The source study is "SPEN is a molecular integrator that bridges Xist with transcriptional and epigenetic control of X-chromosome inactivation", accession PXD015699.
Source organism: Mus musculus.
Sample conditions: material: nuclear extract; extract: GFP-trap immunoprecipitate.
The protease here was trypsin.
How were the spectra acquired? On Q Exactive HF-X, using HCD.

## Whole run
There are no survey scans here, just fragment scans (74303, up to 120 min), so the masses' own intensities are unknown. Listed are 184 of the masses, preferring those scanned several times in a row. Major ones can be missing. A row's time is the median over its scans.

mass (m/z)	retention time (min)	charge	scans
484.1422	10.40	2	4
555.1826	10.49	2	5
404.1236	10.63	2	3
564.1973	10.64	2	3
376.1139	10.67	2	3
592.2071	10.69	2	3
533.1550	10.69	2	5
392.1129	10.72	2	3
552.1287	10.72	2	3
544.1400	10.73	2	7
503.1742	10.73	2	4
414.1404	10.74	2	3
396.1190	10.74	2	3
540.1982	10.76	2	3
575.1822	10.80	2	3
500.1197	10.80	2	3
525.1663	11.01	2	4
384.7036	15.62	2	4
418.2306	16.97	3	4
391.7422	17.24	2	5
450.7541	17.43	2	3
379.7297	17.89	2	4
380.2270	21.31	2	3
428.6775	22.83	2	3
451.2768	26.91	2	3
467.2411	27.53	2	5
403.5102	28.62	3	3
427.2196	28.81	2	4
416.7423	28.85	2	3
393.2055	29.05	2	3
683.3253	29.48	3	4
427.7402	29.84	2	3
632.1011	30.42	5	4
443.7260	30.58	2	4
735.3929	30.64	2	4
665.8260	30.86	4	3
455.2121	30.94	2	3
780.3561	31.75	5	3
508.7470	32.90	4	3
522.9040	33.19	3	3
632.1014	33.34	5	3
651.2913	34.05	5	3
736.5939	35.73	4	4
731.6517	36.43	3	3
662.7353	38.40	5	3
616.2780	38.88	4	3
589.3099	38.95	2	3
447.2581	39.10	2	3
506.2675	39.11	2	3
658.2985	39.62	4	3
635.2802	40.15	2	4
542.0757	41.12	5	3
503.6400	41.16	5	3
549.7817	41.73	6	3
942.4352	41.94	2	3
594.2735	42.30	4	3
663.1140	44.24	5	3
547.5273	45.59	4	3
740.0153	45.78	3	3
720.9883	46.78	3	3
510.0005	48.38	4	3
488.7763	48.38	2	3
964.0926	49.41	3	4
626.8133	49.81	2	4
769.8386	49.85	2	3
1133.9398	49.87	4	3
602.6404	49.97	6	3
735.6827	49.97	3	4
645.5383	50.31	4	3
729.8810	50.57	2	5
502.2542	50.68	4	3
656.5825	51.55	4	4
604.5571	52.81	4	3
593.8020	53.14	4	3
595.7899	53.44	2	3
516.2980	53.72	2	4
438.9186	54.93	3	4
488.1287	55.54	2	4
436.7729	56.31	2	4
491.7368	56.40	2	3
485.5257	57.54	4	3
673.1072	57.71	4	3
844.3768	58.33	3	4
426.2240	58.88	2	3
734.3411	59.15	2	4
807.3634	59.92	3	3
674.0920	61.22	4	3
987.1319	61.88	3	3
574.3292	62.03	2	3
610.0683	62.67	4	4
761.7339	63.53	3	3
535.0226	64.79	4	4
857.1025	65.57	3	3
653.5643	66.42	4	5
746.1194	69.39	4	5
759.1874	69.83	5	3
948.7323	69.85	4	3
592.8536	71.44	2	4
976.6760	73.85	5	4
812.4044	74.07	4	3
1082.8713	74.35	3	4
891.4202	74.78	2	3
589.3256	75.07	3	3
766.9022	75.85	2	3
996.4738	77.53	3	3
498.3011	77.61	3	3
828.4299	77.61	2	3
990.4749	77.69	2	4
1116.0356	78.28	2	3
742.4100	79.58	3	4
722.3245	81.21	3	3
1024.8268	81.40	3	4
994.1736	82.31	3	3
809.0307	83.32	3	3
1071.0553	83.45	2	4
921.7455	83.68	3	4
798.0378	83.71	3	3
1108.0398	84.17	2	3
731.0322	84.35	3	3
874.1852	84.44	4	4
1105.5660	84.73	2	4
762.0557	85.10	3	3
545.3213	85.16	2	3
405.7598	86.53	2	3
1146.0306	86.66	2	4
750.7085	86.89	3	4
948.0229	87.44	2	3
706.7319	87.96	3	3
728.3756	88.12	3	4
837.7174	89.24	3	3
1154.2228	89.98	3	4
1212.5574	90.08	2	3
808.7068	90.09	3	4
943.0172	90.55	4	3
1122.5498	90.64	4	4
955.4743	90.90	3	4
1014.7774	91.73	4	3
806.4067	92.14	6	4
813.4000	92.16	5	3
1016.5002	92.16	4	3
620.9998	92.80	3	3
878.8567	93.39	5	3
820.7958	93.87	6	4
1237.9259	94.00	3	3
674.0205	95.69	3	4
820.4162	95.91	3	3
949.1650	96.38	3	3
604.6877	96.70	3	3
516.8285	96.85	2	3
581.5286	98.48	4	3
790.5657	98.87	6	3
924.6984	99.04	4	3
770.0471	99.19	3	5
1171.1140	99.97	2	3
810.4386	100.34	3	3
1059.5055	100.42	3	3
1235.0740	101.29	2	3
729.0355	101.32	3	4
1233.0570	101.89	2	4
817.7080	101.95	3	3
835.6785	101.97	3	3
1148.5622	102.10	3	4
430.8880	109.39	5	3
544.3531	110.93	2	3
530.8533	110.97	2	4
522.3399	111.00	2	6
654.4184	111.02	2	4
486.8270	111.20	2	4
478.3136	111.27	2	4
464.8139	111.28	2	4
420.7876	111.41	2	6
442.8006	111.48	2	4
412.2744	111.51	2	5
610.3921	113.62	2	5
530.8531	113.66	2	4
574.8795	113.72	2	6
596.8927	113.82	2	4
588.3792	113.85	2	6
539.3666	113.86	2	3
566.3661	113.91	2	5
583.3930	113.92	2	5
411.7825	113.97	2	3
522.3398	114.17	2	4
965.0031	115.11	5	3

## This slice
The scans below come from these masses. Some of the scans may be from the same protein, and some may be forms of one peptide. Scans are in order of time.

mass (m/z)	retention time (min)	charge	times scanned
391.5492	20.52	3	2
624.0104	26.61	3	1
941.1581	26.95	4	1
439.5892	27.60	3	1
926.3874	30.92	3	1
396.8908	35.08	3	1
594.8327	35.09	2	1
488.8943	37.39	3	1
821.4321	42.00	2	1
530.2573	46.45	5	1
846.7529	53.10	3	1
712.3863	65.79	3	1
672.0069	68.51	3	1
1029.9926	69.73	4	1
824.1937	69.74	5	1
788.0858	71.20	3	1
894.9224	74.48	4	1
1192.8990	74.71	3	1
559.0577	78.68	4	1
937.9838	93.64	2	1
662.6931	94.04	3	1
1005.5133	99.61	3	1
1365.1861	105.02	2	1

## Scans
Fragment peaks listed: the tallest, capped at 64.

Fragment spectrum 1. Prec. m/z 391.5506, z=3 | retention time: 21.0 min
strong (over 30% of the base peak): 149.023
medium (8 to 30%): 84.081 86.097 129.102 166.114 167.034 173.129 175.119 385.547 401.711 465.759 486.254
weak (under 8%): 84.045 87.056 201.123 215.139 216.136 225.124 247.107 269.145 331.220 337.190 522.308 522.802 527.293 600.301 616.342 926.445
ID: ELKENLDRR
ID confidence: 99%
Annotated peaks: 175.119 -> y_1, 331.220 -> y_2, 166.114 -> y_2++, 337.190 -> y_5++, 401.711 -> y_6++, 465.759 -> y_7++, 225.124 -> b_2-H2O, 215.139 -> a_2, 385.547 -> precursor-H2O+++, 84.045 -> imm. E-H2O, 84.081 -> imm. K-NH3, 86.097 -> imm. L/I, 87.056 -> imm. N

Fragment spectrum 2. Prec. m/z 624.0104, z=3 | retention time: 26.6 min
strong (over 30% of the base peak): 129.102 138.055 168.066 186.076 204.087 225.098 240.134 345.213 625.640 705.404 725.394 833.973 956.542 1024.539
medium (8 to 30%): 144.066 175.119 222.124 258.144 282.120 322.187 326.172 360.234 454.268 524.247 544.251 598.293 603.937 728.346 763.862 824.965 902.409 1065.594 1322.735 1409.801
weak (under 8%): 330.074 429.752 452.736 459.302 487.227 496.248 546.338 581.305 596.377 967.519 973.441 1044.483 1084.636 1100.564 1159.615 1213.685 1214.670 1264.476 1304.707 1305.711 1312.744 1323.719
ID: no reliable match

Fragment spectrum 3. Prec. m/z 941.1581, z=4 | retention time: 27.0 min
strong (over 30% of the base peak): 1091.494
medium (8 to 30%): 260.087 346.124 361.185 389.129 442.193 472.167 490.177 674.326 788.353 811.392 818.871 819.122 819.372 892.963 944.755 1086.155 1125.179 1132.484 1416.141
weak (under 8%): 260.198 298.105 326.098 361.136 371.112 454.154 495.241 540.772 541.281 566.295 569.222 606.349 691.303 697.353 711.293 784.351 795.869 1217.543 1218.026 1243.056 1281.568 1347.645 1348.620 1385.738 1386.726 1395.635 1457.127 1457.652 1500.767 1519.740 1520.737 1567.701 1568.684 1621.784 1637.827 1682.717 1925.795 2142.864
ID: SGDETPGSEAPGDKAVEEQGDDQDSEKSKPAGSDGER
ID confidence: 90%
Annotated peaks: 361.185 -> y_3, 691.303 -> y_7, 788.353 -> y_8, 566.295 -> y_11++, 1347.645 -> y_13, 674.326 -> y_13++, 795.869 -> y_15++, 1132.484 -> y_21++, 1217.543 -> y_23++, 1281.568 -> y_24++, 1416.141 -> y_27++, 1091.494 -> y_32+++, 1125.179 -> y_33+++, 260.087 -> b_3, 389.129 -> b_4, 490.177 -> b_5, 472.167 -> b_5-H2O, 569.222 -> b_6-H2O, 361.136 -> a_4, 346.124 -> internal DET, 442.193 -> internal PGSEA

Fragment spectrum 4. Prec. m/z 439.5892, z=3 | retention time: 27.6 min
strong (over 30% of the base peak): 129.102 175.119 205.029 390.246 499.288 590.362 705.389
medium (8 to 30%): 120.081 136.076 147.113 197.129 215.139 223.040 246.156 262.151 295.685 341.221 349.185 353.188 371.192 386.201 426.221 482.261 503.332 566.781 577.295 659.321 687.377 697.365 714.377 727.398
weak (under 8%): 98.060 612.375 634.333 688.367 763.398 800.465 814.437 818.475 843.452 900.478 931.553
ID: KQELIDSISRK
ID confidence: 99%
Annotated peaks: 147.113 -> y_1, 390.246 -> y_3, 503.332 -> y_4, 590.362 -> y_5, 295.685 -> y_5++, 705.389 -> y_6, 818.475 -> y_7, 931.553 -> y_8, 386.201 -> b_3, 499.288 -> b_4, 612.375 -> b_5, 727.398 -> b_6, 814.437 -> b_7, 129.102 -> y_1-H2O, 687.377 -> y_6-H2O, 688.367 -> y_6-NH3, 800.465 -> y_7-H2O, 120.081 -> b_2-H2O++, 482.261 -> b_4-NH3, 371.192 -> internal QEL

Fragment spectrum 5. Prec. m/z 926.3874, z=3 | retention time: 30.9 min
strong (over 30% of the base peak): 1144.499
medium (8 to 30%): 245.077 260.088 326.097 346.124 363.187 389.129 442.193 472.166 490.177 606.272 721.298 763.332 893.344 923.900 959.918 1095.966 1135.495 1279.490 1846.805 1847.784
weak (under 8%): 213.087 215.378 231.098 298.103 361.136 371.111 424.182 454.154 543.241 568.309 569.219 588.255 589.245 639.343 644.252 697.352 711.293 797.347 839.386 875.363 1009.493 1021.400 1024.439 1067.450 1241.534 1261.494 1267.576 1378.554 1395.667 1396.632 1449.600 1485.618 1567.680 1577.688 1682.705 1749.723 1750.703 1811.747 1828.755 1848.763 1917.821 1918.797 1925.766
Against scan 3, the neutral mass is about 984.46 Da lighter. Shared peaks include that scan's b_3, b_4 and b_5. Shifted by that mass, divided by the ion's charge: that scan's y_13 to 363.187 (y_3 here), y_27++ to 923.900 (y_17++ here).
ID: SGDETPGSEAPGDKAVEEQGDDQDSEK
ID confidence: 99%
Annotated peaks: 363.187 -> y_3, 606.272 -> y_5, 721.298 -> y_6, 893.344 -> y_8, 1021.400 -> y_9, 1279.490 -> y_11, 1378.554 -> y_12, 1449.600 -> y_13, 1577.688 -> y_14, 1749.723 -> y_16, 875.363 -> y_16++, 1846.805 -> y_17, 923.900 -> y_17++, 1917.821 -> y_18, 1067.450 -> y_20++, 1095.966 -> y_21++, 1144.499 -> y_22++, 260.088 -> b_3, 389.129 -> b_4, 490.177 -> b_5, 644.252 -> b_7, 231.098 -> y_4-NH3++, 588.255 -> y_5-H2O, 589.245 -> y_5-NH3, 1261.494 -> y_11-H2O, 1135.495 -> y_22-H2O++, 472.166 -> b_5-H2O, 569.219 -> b_6-H2O, 361.136 -> a_4, 245.077 -> internal DE, 346.124 -> internal DET, 442.193 -> internal PGSEA, 568.309 -> internal PGDKAV

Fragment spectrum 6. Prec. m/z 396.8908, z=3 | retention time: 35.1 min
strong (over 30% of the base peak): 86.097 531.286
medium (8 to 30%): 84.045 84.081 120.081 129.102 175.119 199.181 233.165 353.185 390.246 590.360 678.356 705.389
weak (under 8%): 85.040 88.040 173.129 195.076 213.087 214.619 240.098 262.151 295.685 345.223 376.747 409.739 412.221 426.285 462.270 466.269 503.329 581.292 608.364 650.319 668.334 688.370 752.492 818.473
Compared with scan 4, the neutral mass is about 128.10 Da lighter. The peaks in common include scan 4's y_3, y_4, y_5, y_5++, y_6 and y_7.
ID: QELIDSISRK
ID confidence: 99%
Annotated peaks: 390.246 -> y_3, 503.329 -> y_4, 590.360 -> y_5, 295.685 -> y_5++, 705.389 -> y_6, 818.473 -> y_7, 409.739 -> y_7++, 129.102 -> y_1-H2O, 240.098 -> b_2-H2O, 353.185 -> b_3-H2O, 466.269 -> b_4-H2O, 581.292 -> b_5-H2O, 84.045 -> imm. E-H2O, 84.081 -> imm. K-NH3, 86.097 -> imm. L/I, 88.040 -> imm. D

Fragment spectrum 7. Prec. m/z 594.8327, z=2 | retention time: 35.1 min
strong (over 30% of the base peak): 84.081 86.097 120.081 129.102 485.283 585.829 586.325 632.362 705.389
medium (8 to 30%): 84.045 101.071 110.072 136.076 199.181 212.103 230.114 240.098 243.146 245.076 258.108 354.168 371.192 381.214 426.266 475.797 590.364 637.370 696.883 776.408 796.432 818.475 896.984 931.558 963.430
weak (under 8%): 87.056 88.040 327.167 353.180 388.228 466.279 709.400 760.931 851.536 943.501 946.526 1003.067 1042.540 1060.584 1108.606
Same neutral mass as scan 6, in a different charge state and at about the same time. Shared peaks include scan 6's y_5, y_6 and y_7.
ID: QELIDSISRK
ID confidence: 99%
Annotated peaks: 590.364 -> y_5, 705.389 -> y_6, 818.475 -> y_7, 931.558 -> y_8, 466.279 -> y_8++, 1060.584 -> y_9, 258.108 -> b_2, 371.192 -> b_3, 1042.540 -> b_9, 129.102 -> y_1-H2O, 240.098 -> b_2-H2O, 353.180 -> b_3-H2O, 354.168 -> b_3-NH3, 101.071 -> a_1, 230.114 -> a_2, 585.829 -> precursor-H2O++, 586.325 -> precursor-NH3++, 84.045 -> imm. E-H2O, 84.081 -> imm. K-NH3, 86.097 -> imm. L/I, 88.040 -> imm. D

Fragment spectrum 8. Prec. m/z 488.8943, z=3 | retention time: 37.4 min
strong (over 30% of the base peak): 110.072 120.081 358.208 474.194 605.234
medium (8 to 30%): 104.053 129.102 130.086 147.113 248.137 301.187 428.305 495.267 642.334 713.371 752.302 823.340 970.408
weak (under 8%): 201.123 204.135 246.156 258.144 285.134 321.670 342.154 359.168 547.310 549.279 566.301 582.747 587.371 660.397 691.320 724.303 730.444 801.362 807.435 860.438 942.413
ID: no confident match

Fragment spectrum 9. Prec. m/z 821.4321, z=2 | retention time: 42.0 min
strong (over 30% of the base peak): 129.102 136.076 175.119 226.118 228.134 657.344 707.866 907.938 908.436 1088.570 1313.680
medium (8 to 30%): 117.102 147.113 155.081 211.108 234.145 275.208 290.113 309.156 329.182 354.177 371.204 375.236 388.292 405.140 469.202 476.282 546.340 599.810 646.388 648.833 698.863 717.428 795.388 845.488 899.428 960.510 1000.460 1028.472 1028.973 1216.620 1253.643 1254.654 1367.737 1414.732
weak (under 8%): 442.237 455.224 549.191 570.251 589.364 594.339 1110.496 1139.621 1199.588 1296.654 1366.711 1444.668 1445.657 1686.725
ID: VQTPQQDQAGITSIR
ID confidence: 99%
Annotated peaks: 175.119 -> y_1, 375.236 -> y_3, 476.282 -> y_4, 589.364 -> y_5, 646.388 -> y_6, 717.428 -> y_7, 845.488 -> y_8, 960.510 -> y_9, 1088.570 -> y_10, 1216.620 -> y_11, 1313.680 -> y_12, 657.344 -> y_12++, 1414.732 -> y_13, 707.866 -> y_13++, 228.134 -> b_2, 329.182 -> b_3, 599.810 -> y_11-H2O++, 1296.654 -> y_12-NH3, 648.833 -> y_12-NH3++, 698.863 -> y_13-H2O++, 211.108 -> b_2-NH3, 226.118 -> internal PQ, 354.177 -> internal PQQ, 455.224 -> internal QTPQ, 469.202 -> internal PQQD

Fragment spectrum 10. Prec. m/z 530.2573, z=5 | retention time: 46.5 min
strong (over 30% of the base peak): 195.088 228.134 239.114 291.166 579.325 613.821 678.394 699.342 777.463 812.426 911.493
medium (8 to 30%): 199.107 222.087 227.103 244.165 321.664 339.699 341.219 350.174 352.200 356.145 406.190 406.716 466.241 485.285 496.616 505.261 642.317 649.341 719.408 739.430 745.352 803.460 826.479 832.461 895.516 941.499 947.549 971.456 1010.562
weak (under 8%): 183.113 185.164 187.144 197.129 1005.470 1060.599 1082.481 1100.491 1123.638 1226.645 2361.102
ID: MKDLQEPEEYSAGDLDHDLSVKK
ID confidence: 90%
Annotated peaks: 826.479 -> y_7, 941.499 -> y_8, 352.200 -> y_9+++, 1226.645 -> y_11, 613.821 -> y_11++, 649.341 -> y_12++, 745.352 -> b_6, 971.456 -> b_8, 1100.491 -> b_9, 1082.481 -> b_9-H2O

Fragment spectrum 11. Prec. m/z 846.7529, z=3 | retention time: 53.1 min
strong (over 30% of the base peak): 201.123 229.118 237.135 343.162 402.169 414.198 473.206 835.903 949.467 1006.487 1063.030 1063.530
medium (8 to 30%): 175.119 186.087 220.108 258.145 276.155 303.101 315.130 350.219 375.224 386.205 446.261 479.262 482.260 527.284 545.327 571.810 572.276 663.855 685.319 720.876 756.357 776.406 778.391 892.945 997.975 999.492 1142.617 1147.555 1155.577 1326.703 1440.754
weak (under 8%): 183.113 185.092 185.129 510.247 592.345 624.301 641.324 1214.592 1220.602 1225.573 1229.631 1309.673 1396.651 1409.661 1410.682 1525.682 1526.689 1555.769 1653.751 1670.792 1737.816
ID: VENALNNLDDNPSPGDRQSLLEK
ID confidence: 99%
Annotated peaks: 276.155 -> y_2, 1142.617 -> y_10, 571.810 -> y_10++, 1326.703 -> y_12, 663.855 -> y_12++, 1440.754 -> y_13, 720.876 -> y_13++, 1555.769 -> y_14, 778.391 -> y_14++, 1670.792 -> y_15, 835.903 -> y_15++, 949.467 -> y_17++, 1006.487 -> y_18++, 1063.030 -> y_19++, 1155.577 -> y_21++, 229.118 -> b_2, 343.162 -> b_3, 414.198 -> b_4, 527.284 -> b_5, 641.324 -> b_6, 258.145 -> y_2-H2O, 1309.673 -> y_12-NH3, 997.975 -> y_18-NH3++, 624.301 -> b_6-NH3, 201.123 -> a_2, 386.205 -> a_4, 185.092 -> internal PS, 185.129 -> internal AL, 186.087 -> internal NA, 315.130 -> internal ENA, 1063.530 -> y_19++ 13C

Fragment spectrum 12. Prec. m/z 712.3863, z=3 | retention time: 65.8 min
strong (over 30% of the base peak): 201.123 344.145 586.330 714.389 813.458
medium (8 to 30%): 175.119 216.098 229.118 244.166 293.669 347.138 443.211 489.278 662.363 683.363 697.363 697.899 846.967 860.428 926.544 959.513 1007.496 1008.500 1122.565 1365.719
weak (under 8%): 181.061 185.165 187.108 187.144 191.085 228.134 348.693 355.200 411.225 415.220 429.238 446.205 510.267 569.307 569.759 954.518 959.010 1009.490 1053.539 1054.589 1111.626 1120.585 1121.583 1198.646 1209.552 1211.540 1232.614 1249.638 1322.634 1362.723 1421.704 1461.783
ID: DLDVITIPSKDVVMVHEPK
ID confidence: 99%
Annotated peaks: 244.166 -> y_2, 187.108 -> y_3++, 510.267 -> y_4, 1053.539 -> y_9, 1365.719 -> y_12, 683.363 -> y_12++, 846.967 -> y_15++, 229.118 -> b_2, 344.145 -> b_3, 443.211 -> b_4, 954.518 -> b_9, 355.200 -> y_3-H2O, 411.225 -> y_7-H2O++, 1461.783 -> y_13-NH3, 201.123 -> a_2, 415.220 -> a_4

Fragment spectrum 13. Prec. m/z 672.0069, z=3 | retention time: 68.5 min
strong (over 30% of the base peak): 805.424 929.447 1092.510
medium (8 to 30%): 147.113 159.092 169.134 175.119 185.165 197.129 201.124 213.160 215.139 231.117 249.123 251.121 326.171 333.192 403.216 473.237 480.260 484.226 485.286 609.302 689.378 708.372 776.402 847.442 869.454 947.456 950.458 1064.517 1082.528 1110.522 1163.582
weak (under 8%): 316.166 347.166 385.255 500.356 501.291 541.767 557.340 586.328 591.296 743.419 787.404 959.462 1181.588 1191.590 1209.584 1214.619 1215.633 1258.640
ID: EFTSRPATGYVPVEFWK
ID confidence: 99%
Annotated peaks: 147.113 -> y_1, 333.192 -> y_2, 480.260 -> y_3, 609.302 -> y_4, 708.372 -> y_5, 805.424 -> y_6, 403.216 -> y_6++, 869.454 -> y_15++, 947.456 -> b_9, 1110.522 -> b_10, 1209.584 -> b_11, 316.166 -> y_2-NH3, 591.296 -> y_4-H2O, 929.447 -> b_9-H2O, 1092.510 -> b_10-H2O, 1191.590 -> b_11-H2O, 249.123 -> a_2, 1082.528 -> a_10, 1181.588 -> a_11, 169.134 -> internal VP-CO, 197.129 -> internal VP, 326.171 -> internal PVE, 473.237 -> internal PVEF, 159.092 -> imm. W

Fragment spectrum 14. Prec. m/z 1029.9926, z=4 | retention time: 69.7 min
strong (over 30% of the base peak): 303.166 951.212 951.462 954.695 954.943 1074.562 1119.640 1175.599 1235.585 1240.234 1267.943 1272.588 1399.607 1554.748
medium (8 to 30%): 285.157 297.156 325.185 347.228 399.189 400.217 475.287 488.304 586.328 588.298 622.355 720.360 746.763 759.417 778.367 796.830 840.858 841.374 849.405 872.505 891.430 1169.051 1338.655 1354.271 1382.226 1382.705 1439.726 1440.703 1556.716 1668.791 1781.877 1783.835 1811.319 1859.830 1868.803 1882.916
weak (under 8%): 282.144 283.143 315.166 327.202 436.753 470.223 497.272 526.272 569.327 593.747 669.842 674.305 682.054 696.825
ID: SKSPPPPEEEAKDEEEDQTLVNLDTYTSDLHFQISK
ID confidence: 90%
Annotated peaks: 347.228 -> y_3, 475.287 -> y_4, 622.355 -> y_5, 759.417 -> y_6, 872.505 -> y_7, 436.753 -> y_7++, 1074.562 -> y_9, 1175.599 -> y_10, 588.298 -> y_10++, 1338.655 -> y_11, 669.842 -> y_11++, 1439.726 -> y_12, 720.360 -> y_12++, 1554.748 -> y_13, 1781.877 -> y_15, 891.430 -> y_15++, 303.166 -> b_3, 400.217 -> b_4, 497.272 -> b_5, 696.825 -> b_13++, 285.157 -> b_3-H2O, 1556.716 -> b_28-H2O++, 282.144 -> internal SPP, 315.166 -> internal AKD, 327.202 -> internal LVN

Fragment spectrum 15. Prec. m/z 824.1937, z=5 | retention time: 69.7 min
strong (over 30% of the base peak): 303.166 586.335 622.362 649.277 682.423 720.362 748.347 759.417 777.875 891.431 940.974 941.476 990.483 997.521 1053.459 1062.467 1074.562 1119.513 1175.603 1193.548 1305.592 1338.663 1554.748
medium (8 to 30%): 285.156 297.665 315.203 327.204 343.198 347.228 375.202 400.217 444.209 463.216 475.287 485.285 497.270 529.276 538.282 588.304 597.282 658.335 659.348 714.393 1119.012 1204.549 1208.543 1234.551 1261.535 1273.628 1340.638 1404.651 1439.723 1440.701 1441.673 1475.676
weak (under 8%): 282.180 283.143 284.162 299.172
The same neutral mass as scan 14, in a different charge state and at about the same time. Recurring here: that scan's y_9, y_10, y_10++, y_11, y_12, y_12++, y_13 and y_15++.
ID: SKSPPPPEEEAKDEEEDQTLVNLDTYTSDLHFQISK
ID confidence: 90%
Annotated peaks: 347.228 -> y_3, 475.287 -> y_4, 622.362 -> y_5, 759.417 -> y_6, 1074.562 -> y_9, 1175.603 -> y_10, 588.304 -> y_10++, 1338.663 -> y_11, 1439.723 -> y_12, 720.362 -> y_12++, 1554.748 -> y_13, 777.875 -> y_13++, 891.431 -> y_15++, 940.974 -> y_16++, 997.521 -> y_17++, 303.166 -> b_3, 400.217 -> b_4, 497.270 -> b_5, 297.665 -> b_6++, 1062.467 -> b_19++, 1119.012 -> b_20++, 529.276 -> y_9-NH3++, 1475.676 -> y_25-H2O++, 285.156 -> b_3-H2O, 1053.459 -> b_19-H2O++, 327.204 -> internal LVN, 343.198 -> internal QTL, 444.209 -> internal EAKD, 941.476 -> y_16++ 13C

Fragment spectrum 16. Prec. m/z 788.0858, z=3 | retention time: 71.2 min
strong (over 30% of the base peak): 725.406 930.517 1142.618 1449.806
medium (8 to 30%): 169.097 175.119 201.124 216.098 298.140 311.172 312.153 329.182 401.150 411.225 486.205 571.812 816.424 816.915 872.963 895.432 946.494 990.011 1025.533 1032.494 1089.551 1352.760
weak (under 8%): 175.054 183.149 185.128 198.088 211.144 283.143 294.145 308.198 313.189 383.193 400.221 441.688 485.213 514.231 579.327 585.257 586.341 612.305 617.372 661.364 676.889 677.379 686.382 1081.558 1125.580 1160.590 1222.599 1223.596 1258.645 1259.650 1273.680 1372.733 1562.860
ID: QSLACPAELPPLPSGLERDQIK
ID confidence: 90%
Annotated peaks: 1142.618 -> y_10, 571.812 -> y_10++, 1352.760 -> y_12, 1449.806 -> y_13, 725.406 -> y_13++, 930.517 -> y_17++, 216.098 -> b_2, 329.182 -> b_3, 400.221 -> b_4, 198.088 -> b_2-H2O, 311.172 -> b_3-H2O, 312.153 -> b_3-NH3, 383.193 -> b_4-NH3, 486.205 -> b_5-NH3, 895.432 -> b_9-H2O, 1089.551 -> b_11-H2O, 169.097 -> internal PA, 175.054 -> internal AC, 183.149 -> internal LP-CO, 185.128 -> internal LA, 201.124 -> internal SL, 211.144 -> internal LP, 298.140 -> internal PAE, 308.198 -> internal LPP, 401.150 -> internal CPAE, 411.225 -> internal PAEL

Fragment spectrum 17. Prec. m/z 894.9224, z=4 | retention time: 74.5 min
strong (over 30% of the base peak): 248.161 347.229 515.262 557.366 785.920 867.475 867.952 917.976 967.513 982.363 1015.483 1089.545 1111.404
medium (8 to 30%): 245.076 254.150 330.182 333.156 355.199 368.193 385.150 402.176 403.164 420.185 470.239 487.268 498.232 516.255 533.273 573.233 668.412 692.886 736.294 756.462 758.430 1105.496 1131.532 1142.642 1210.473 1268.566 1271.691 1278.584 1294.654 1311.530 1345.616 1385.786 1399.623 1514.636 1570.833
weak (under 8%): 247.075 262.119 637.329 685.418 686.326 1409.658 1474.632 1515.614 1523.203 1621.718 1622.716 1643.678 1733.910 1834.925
ID: ANFSLPEKCDYMDEVTYGELEKEEAQPIVTK
ID confidence: 99%
Annotated peaks: 248.161 -> y_2, 347.229 -> y_3, 557.366 -> y_5, 685.418 -> y_6, 756.462 -> y_7, 1142.642 -> y_10, 1271.691 -> y_11, 692.886 -> y_12++, 1570.833 -> y_14, 785.920 -> y_14++, 1733.910 -> y_15, 1834.925 -> y_16, 917.976 -> y_16++, 967.513 -> y_17++, 1089.545 -> y_19++, 1345.616 -> y_23++, 1409.658 -> y_24++, 1015.483 -> y_26+++, 333.156 -> b_3, 420.185 -> b_4, 533.273 -> b_5, 1105.496 -> b_10, 1268.566 -> b_11, 1399.623 -> b_12, 1514.636 -> b_13, 1643.678 -> b_14, 402.176 -> b_4-H2O, 403.164 -> b_4-NH3, 515.262 -> b_5-H2O, 516.255 -> b_5-NH3, 245.076 -> internal DE, 247.075 -> internal MD, 262.119 -> internal NF, 355.199 -> internal PEK, 573.233 -> internal PEKCD, 736.294 -> internal PEKCDY

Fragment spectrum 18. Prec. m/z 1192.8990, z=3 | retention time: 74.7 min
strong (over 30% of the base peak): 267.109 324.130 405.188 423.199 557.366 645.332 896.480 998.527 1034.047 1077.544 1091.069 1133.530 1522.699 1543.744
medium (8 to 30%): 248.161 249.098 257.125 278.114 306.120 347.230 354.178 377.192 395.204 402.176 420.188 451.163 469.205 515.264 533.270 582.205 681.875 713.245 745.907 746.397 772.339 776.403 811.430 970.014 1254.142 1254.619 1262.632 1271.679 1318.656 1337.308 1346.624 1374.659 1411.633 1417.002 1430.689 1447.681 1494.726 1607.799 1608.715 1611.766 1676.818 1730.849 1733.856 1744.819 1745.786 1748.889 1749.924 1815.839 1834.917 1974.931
Same neutral mass as scan 17, in a different charge state and at about the same time. Recurring here: scan 17's b_4, b_5, y_2, y_3, y_5, y_11 and y_16.
ID: ANFSLPEKCDYMDEVTYGELEKEEAQPIVTK
ID confidence: 60%
Annotated peaks: 248.161 -> y_2, 347.230 -> y_3, 557.366 -> y_5, 1271.679 -> y_11, 1834.917 -> y_16, 1522.699 -> y_26++, 420.188 -> b_4, 533.270 -> b_5, 1744.819 -> y_30-NH3++, 402.176 -> b_4-H2O, 515.264 -> b_5-H2O

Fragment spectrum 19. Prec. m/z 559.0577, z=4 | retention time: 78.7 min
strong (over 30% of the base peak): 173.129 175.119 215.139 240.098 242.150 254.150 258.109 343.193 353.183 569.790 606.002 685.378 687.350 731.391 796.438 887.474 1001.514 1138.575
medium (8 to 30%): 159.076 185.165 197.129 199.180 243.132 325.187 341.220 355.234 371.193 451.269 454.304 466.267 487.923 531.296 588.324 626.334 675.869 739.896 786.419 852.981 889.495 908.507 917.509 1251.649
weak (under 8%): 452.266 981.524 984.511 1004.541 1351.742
ID: ASLEQLLQVLHNTTPHYIR
ID confidence: 99%
Annotated peaks: 175.119 -> y_1, 451.269 -> y_3, 588.324 -> y_4, 685.378 -> y_5, 343.193 -> y_5++, 786.419 -> y_6, 887.474 -> y_7, 1001.514 -> y_8, 1138.575 -> y_9, 569.790 -> y_9++, 1251.649 -> y_10, 626.334 -> y_10++, 675.869 -> y_11++, 739.896 -> y_12++, 796.438 -> y_13++, 531.296 -> y_13+++, 852.981 -> y_14++, 981.524 -> y_16++, 159.076 -> b_2, 254.150 -> b_3-H2O, 215.139 -> internal LE-CO, 240.098 -> internal EQ-H2O, 242.150 -> internal QL, 243.132 -> internal LE, 258.109 -> internal EQ, 341.220 -> internal LQV, 353.183 -> internal LEQ-H2O, 355.234 -> internal QLL, 371.193 -> internal LEQ, 454.304 -> internal LLQV

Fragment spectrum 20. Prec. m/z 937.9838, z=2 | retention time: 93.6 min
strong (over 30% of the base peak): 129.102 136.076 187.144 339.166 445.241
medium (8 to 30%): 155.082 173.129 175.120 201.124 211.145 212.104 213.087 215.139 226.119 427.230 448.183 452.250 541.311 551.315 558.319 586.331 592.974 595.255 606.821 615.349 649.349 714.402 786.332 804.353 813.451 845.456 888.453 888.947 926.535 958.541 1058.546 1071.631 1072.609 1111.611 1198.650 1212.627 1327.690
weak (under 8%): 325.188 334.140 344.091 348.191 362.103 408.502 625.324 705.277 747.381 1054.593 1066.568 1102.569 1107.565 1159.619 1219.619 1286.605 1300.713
ID: TIEECEVILMVGLPGSGK
ID confidence: 99%
Annotated peaks: 348.191 -> y_4, 445.241 -> y_5, 558.319 -> y_6, 615.349 -> y_7, 714.402 -> y_8, 845.456 -> y_9, 958.541 -> y_10, 1071.631 -> y_11, 215.139 -> b_2, 705.277 -> b_6, 804.353 -> b_7, 129.102 -> y_1-H2O, 427.230 -> y_5-H2O, 1054.593 -> y_11-NH3, 786.332 -> b_7-H2O, 187.144 -> a_2, 325.188 -> internal GLPG, 344.091 -> internal EEC-H2O, 362.103 -> internal EEC

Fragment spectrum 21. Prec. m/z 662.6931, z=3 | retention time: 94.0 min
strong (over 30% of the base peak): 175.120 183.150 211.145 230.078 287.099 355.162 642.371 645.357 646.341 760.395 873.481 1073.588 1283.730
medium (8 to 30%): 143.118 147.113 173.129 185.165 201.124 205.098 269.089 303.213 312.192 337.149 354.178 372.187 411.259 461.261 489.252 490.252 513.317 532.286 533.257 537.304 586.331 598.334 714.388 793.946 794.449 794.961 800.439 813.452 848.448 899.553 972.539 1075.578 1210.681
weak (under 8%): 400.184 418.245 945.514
ID: DNGIFGVPLTVLLDNDRK
ID confidence: 99%
Annotated peaks: 147.113 -> y_1, 303.213 -> y_2, 418.245 -> y_3, 532.286 -> y_4, 760.395 -> y_6, 873.481 -> y_7, 972.539 -> y_8, 1073.588 -> y_9, 537.304 -> y_9++, 1283.730 -> y_11, 642.371 -> y_11++, 793.946 -> y_14++, 230.078 -> b_2, 287.099 -> b_3, 400.184 -> b_4, 372.187 -> y_6-NH3++, 269.089 -> b_3-H2O, 173.129 -> internal TV-CO, 183.150 -> internal PL-CO, 201.124 -> internal TV, 205.098 -> internal FG, 211.145 -> internal PL, 312.192 -> internal PLT, 411.259 -> internal VPLT, 794.449 -> y_14++ 13C

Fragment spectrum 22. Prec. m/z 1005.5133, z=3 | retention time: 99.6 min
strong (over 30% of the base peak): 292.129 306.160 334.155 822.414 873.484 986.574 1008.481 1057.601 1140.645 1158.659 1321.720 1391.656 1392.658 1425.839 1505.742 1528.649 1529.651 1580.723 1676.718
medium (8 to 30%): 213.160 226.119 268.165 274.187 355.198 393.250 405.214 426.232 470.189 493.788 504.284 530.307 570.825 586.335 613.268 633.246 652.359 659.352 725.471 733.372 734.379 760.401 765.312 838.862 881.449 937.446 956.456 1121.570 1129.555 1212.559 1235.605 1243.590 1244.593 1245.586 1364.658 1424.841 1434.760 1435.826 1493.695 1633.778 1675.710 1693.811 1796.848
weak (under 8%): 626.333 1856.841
ID: ERIVFDILATYLSEENLADYEHFVK
ID confidence: 99%
Annotated peaks: 393.250 -> y_3, 530.307 -> y_4, 659.352 -> y_5, 822.414 -> y_6, 937.446 -> y_7, 1008.481 -> y_8, 1121.570 -> y_9, 1235.605 -> y_10, 1364.658 -> y_11, 1493.695 -> y_12, 1580.723 -> y_13, 1693.811 -> y_14, 760.401 -> b_6, 873.484 -> b_7, 986.574 -> b_8, 493.788 -> b_8++, 1057.601 -> b_9, 1158.659 -> b_10, 1321.720 -> b_11, 1140.645 -> b_10-H2O, 570.825 -> b_10-H2O++, 652.359 -> b_11-H2O++, 881.449 -> b_15-H2O++

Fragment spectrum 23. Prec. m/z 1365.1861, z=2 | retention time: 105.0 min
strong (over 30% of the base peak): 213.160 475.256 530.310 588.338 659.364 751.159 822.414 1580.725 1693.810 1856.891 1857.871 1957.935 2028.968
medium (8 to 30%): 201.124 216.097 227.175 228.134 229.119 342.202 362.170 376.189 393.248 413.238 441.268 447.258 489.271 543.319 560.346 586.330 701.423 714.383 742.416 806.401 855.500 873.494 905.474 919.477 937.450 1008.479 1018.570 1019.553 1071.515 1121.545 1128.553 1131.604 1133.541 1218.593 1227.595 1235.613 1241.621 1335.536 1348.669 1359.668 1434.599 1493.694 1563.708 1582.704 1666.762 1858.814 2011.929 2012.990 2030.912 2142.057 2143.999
Relative to scan 22, the neutral mass is about 285.16 Da lighter. Recurring here: that scan's y_6, y_7, y_8, y_9, y_10, y_12, y_13 and y_14. Shifted by that mass: scan 22's b_7 to 588.338 (b_5 here), b_8 to 701.423 (b_6 here), b_10 to 873.494 (b_8 here).
ID: IVFDILATYLSEENLADYEHFVK
ID confidence: 99%
Annotated peaks: 393.248 -> y_3, 530.310 -> y_4, 659.364 -> y_5, 822.414 -> y_6, 937.450 -> y_7, 1008.479 -> y_8, 1121.545 -> y_9, 1235.613 -> y_10, 1493.694 -> y_12, 1580.725 -> y_13, 1693.810 -> y_14, 1856.891 -> y_15, 1957.935 -> y_16, 2028.968 -> y_17, 2142.057 -> y_18, 1071.515 -> y_18++, 213.160 -> b_2, 475.256 -> b_4, 588.338 -> b_5, 701.423 -> b_6, 873.494 -> b_8, 1218.593 -> y_10-NH3, 1563.708 -> y_13-NH3, 2011.929 -> y_17-NH3, 855.500 -> b_8-H2O, 1018.570 -> b_9-H2O, 447.258 -> a_4, 560.346 -> a_5, 201.124 -> internal LS, 227.175 -> internal IL, 228.134 -> internal NL, 229.119 -> internal DI, 342.202 -> internal DIL, 362.170 -> internal VFD, 376.189 -> internal FDI, 413.238 -> internal DILA, 489.271 -> internal FDIL

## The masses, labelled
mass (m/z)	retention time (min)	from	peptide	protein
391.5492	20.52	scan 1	ELKENLDRR	Shroom2 (or a close relative)
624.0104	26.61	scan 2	unknown	-
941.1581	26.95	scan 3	SGDETPGSEAPGDKAVEEQGDDQDSEKSKPAGSDGER	Hnrnpul2
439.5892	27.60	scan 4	KQELIDSISRK	Shroom2
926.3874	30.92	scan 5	SGDETPGSEAPGDKAVEEQGDDQDSEK	Hnrnpul2
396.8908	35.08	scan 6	QELIDSISRK	Shroom2
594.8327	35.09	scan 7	QELIDSISRK	Shroom2
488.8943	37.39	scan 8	unknown	-
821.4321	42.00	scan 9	VQTPQQDQAGITSIR	Myo19
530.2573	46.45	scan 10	MKDLQEPEEYSAGDLDHDLSVKK	Shroom2
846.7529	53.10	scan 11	VENALNNLDDNPSPGDRQSLLEK	Shroom2
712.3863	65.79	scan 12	DLDVITIPSKDVVMVHEPK	Kif2a
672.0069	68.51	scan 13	EFTSRPATGYVPVEFWK	Cbfa2t2
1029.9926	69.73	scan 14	SKSPPPPEEEAKDEEEDQTLVNLDTYTSDLHFQISK	Hnrnpul2
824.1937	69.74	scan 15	SKSPPPPEEEAKDEEEDQTLVNLDTYTSDLHFQISK	Hnrnpul2
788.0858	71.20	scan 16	QSLACPAELPPLPSGLERDQIK	Shroom2
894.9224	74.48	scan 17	ANFSLPEKCDYMDEVTYGELEKEEAQPIVTK	Hnrnpul2
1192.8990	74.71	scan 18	ANFSLPEKCDYMDEVTYGELEKEEAQPIVTK (uncertain)	Hnrnpul2, if the peptide is right
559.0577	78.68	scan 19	ASLEQLLQVLHNTTPHYIR	Myo19
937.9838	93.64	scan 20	TIEECEVILMVGLPGSGK	Hnrnpul2
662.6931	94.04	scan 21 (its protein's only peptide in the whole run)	DNGIFGVPLTVLLDNDRK	Arhgap28 (rests on one peptide)
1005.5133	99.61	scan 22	ERIVFDILATYLSEENLADYEHFVK	Shroom2
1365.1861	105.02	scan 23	IVFDILATYLSEENLADYEHFVK	Shroom2

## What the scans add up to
- Scans 1, 4, 6, 7, 10, 11, 16, 22 and 23: 8 peptides of Protein Shroom2 (Shroom2, A2ALU4). These scans cover residues 1097-1118, 1280-1312, 1377-1399 and 1412-1445 of its 1481 residues. 1 of the peptides could also come from a close relative.
- Scans 3, 5, 14, 15, 17 and 20: 5 peptides of Heterogeneous nuclear ribonucleoprotein U-like protein 2 (Hnrnpul2, Q00PI9). These scans cover residues 159-195, 224-259, 446-463 and 592-622 of its 745 residues. Scan 18 may belong here too.
- Scans 9 and 19: 2 peptides of Unconventional myosin-XIX (Myo19, Q5SV80). These scans cover residues 600-618 and 903-917 of its 963 residues.